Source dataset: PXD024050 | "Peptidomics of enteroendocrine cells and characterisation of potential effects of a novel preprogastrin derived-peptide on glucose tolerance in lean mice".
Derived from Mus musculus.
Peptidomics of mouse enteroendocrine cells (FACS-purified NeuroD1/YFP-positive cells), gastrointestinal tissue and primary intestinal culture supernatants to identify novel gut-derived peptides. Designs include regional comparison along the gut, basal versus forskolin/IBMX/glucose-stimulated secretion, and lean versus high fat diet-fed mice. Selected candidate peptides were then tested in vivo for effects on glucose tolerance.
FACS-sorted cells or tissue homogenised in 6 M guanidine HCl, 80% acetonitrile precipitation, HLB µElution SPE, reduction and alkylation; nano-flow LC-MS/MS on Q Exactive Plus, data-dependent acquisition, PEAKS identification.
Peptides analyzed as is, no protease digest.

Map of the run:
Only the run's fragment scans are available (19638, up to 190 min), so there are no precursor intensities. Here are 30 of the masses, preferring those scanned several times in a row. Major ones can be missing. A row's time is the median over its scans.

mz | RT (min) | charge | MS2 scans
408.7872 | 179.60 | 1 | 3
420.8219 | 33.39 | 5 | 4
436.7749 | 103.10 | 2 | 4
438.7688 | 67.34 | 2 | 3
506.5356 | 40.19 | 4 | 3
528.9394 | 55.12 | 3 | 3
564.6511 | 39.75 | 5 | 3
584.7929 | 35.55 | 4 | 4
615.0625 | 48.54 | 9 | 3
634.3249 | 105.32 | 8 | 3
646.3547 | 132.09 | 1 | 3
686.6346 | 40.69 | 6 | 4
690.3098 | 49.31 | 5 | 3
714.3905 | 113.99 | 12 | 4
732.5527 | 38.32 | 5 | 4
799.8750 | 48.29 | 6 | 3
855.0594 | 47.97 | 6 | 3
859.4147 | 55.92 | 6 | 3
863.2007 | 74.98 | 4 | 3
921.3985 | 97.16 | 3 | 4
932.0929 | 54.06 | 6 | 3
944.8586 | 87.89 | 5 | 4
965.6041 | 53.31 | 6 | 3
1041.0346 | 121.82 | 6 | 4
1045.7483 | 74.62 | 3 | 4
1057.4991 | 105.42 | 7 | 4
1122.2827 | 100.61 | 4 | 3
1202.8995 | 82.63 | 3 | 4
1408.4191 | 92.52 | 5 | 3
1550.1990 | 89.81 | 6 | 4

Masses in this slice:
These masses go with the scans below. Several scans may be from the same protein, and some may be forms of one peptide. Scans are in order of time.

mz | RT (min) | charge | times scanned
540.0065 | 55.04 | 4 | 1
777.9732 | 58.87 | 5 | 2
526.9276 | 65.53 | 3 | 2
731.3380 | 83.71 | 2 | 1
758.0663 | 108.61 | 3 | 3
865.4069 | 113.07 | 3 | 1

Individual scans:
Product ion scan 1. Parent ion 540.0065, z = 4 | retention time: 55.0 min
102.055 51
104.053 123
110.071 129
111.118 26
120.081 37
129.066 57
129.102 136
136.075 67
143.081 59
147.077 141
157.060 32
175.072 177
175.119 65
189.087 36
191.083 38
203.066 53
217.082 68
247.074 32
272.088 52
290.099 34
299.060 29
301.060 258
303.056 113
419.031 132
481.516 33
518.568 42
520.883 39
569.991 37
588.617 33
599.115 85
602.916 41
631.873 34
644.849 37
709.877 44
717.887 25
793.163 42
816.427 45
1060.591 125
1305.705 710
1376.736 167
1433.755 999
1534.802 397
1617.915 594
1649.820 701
Hits:
1) SSDSMDTGAGSIREAGGAFGKR [90%]
Ions assigned: y15 = 1433.755, y13 = 1305.705, y17 = 1649.820, y16 = 1534.802, b2 = 175.072, y14 = 1376.736, a2 = 147.077, M immonium = 104.053, int(DT) = 217.082, y1 = 175.119, int(GA) = 129.066, int(SD) = 203.066, b3-H2O = 272.088, E immonium = 102.055, y17-H2O++ = 816.427, F immonium = 120.081, y13-NH3++ = 644.849, int(DT-CO) = 189.087, b3 = 290.099, int(MD) = 247.074, b2-H2O = 157.060

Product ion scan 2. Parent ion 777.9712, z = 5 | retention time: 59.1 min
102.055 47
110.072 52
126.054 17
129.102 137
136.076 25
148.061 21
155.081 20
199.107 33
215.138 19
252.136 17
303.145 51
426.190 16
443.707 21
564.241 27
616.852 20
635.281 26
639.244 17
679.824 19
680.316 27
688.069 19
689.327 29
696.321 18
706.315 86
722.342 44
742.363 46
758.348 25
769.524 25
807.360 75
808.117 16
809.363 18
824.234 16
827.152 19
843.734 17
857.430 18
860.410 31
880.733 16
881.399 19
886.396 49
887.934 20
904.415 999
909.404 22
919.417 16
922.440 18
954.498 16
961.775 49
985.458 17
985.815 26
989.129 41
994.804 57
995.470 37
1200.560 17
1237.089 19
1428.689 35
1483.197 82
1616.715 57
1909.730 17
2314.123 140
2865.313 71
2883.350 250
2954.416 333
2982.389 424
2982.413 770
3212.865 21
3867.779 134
Hits: unassigned

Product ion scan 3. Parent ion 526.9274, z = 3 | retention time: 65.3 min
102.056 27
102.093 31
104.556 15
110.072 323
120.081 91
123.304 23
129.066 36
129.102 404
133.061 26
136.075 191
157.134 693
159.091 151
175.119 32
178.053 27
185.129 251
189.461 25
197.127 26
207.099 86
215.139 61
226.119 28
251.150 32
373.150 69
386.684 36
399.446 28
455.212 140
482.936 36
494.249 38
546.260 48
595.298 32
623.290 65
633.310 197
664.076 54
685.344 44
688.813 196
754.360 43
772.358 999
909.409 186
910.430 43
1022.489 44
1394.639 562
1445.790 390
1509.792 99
Hits:
1) ALEGWLHPEDRGQA [99%]
Ions assigned: y7 = 772.358, a2 = 157.134, y12 = 1394.639, H immonium = 110.072, b2 = 185.129, y11++ = 633.310, y12-H2O++ = 688.813, y8 = 909.409, W immonium = 159.091, y8++ = 455.212, int(EGW) = 373.150, y5 = 546.260, y9 = 1022.489, y13++ = 754.360, int(GWLH) = 494.249, y7++ = 386.684, int(LH) = 251.150, E immonium = 102.056

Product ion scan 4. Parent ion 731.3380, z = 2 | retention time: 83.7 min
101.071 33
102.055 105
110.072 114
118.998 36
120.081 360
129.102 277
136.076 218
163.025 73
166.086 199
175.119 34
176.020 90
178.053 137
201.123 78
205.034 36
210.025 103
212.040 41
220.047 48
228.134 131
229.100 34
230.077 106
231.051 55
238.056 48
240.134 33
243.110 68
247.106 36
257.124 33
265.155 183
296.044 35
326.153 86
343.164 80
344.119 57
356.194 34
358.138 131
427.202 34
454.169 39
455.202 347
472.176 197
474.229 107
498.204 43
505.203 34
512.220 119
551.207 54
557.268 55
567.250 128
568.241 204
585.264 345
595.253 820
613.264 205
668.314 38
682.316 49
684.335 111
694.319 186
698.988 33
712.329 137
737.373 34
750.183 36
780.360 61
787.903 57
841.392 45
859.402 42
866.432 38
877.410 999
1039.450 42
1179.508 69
Hits:
1) INDGGQPPMEGTVF [99%]
Ions assigned: y8 = 877.410, F immonium = 120.081, int(PPME) = 455.202, b6 = 585.264, int(PPMEGT) = 613.264, b6-NH3 = 568.241, y1 = 166.086, y2 = 265.155, b2 = 228.134, int(PME) = 358.138, b6-H2O = 567.250, int(PPMEG) = 512.220, int(DGG) = 230.077, E immonium = 102.055, int(PPM) = 326.153, b3 = 343.164, b12-H2O = 1179.508, int(GGQ) = 243.110, y7 = 780.360, int(NDGG) = 344.119, a6 = 557.268, b7 = 682.316, y8-H2O = 859.402, b10 = 1039.450, Q immonium = 101.071

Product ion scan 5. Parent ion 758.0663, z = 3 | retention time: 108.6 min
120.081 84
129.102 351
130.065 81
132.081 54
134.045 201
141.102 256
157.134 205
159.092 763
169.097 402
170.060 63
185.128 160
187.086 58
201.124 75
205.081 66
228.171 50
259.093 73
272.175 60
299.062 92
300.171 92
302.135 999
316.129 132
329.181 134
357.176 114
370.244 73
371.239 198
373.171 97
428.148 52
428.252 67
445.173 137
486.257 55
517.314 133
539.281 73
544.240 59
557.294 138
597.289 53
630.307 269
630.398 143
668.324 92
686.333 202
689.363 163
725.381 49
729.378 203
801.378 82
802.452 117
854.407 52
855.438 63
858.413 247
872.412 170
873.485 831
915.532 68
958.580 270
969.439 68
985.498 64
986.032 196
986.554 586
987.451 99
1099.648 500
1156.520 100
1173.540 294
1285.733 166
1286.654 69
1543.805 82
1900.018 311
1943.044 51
Hits:
1) ALGKFLQDILWEEVKEAPAD [99%]
Ions assigned: y3 = 302.135, b8 = 873.485, W immonium = 159.092, b9 = 986.554, b10 = 1099.648, int(AP) = 169.097, b16 = 1900.018, y10 = 1173.540, a9 = 958.580, y6 = 630.307, int(AP-CO) = 141.102, y8 = 858.413, a2 = 157.134, y7 = 729.378, y1 = 134.045, b17++ = 986.032, b11 = 1285.733, b2 = 185.128, b6 = 630.398, int(WEE) = 445.173, int(KEA) = 329.181, b5 = 517.314, int(WE) = 316.129, int(LQD) = 357.176, y10-NH3 = 1156.520, y9 = 987.451, y4 = 373.171, int(LW) = 300.171, F immonium = 120.081, b13 = 1543.805, int(EE) = 259.093, b4 = 370.244, y9-H2O = 969.439, int(VKEA) = 428.252, y2 = 205.081, int(LW-CO) = 272.175, int(WEEV) = 544.240, int(EEVK) = 486.257, int(VK) = 228.171

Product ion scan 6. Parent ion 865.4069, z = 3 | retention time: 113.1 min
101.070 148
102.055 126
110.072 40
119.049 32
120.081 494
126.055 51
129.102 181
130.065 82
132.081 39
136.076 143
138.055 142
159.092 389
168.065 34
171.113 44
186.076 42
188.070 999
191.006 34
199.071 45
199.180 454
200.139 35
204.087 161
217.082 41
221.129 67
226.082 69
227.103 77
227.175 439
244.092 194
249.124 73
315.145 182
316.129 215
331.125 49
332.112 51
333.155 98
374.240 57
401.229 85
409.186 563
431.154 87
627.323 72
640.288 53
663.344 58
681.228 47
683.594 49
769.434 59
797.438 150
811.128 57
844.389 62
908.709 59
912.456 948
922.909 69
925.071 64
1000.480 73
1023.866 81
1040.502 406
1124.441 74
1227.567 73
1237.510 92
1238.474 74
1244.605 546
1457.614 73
Hits:
1) LLFTDDSDSENLPFRPEGLDQW [90%]
Ions assigned: y10 = 1244.605, F immonium = 120.081, a2 = 199.180, b2 = 227.175, W immonium = 159.092, y2-NH3 = 316.129, y2-H2O = 315.145, Q immonium = 101.070, E immonium = 102.055, y2 = 333.155, b11 = 1237.510, y3-NH3 = 431.154, int(PFR) = 401.229, y8 = 1000.480, y10-NH3 = 1227.567, int(PFRPE) = 627.323, y7 = 844.389, b3 = 374.240, int(PEGLDQ) = 640.288, int(TDD) = 332.112, int(SEN) = 331.125

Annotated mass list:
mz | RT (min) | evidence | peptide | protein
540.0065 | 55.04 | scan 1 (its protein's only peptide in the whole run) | SSDSMDTGAGSIREAGGAFGKR | Atp5if1 (rests on one peptide)
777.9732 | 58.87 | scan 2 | unassigned | -
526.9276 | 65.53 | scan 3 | ALEGWLHPEDRGQA | Ghrl
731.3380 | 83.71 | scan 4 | INDGGQPPMEGTVF | Cdh17
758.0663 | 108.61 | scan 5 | ALGKFLQDILWEEVKEAPAD | Ghrl
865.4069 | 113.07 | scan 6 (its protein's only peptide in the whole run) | LLFTDDSDSENLPFRPEGLDQW | Pyy (rests on one peptide)

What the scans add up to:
- Scans 3 and 5: 2 peptides of Appetite-regulating hormone (Ghrl, Q9EQX0). These scans cover residues 52-65 and 97-116 of its 117 residues.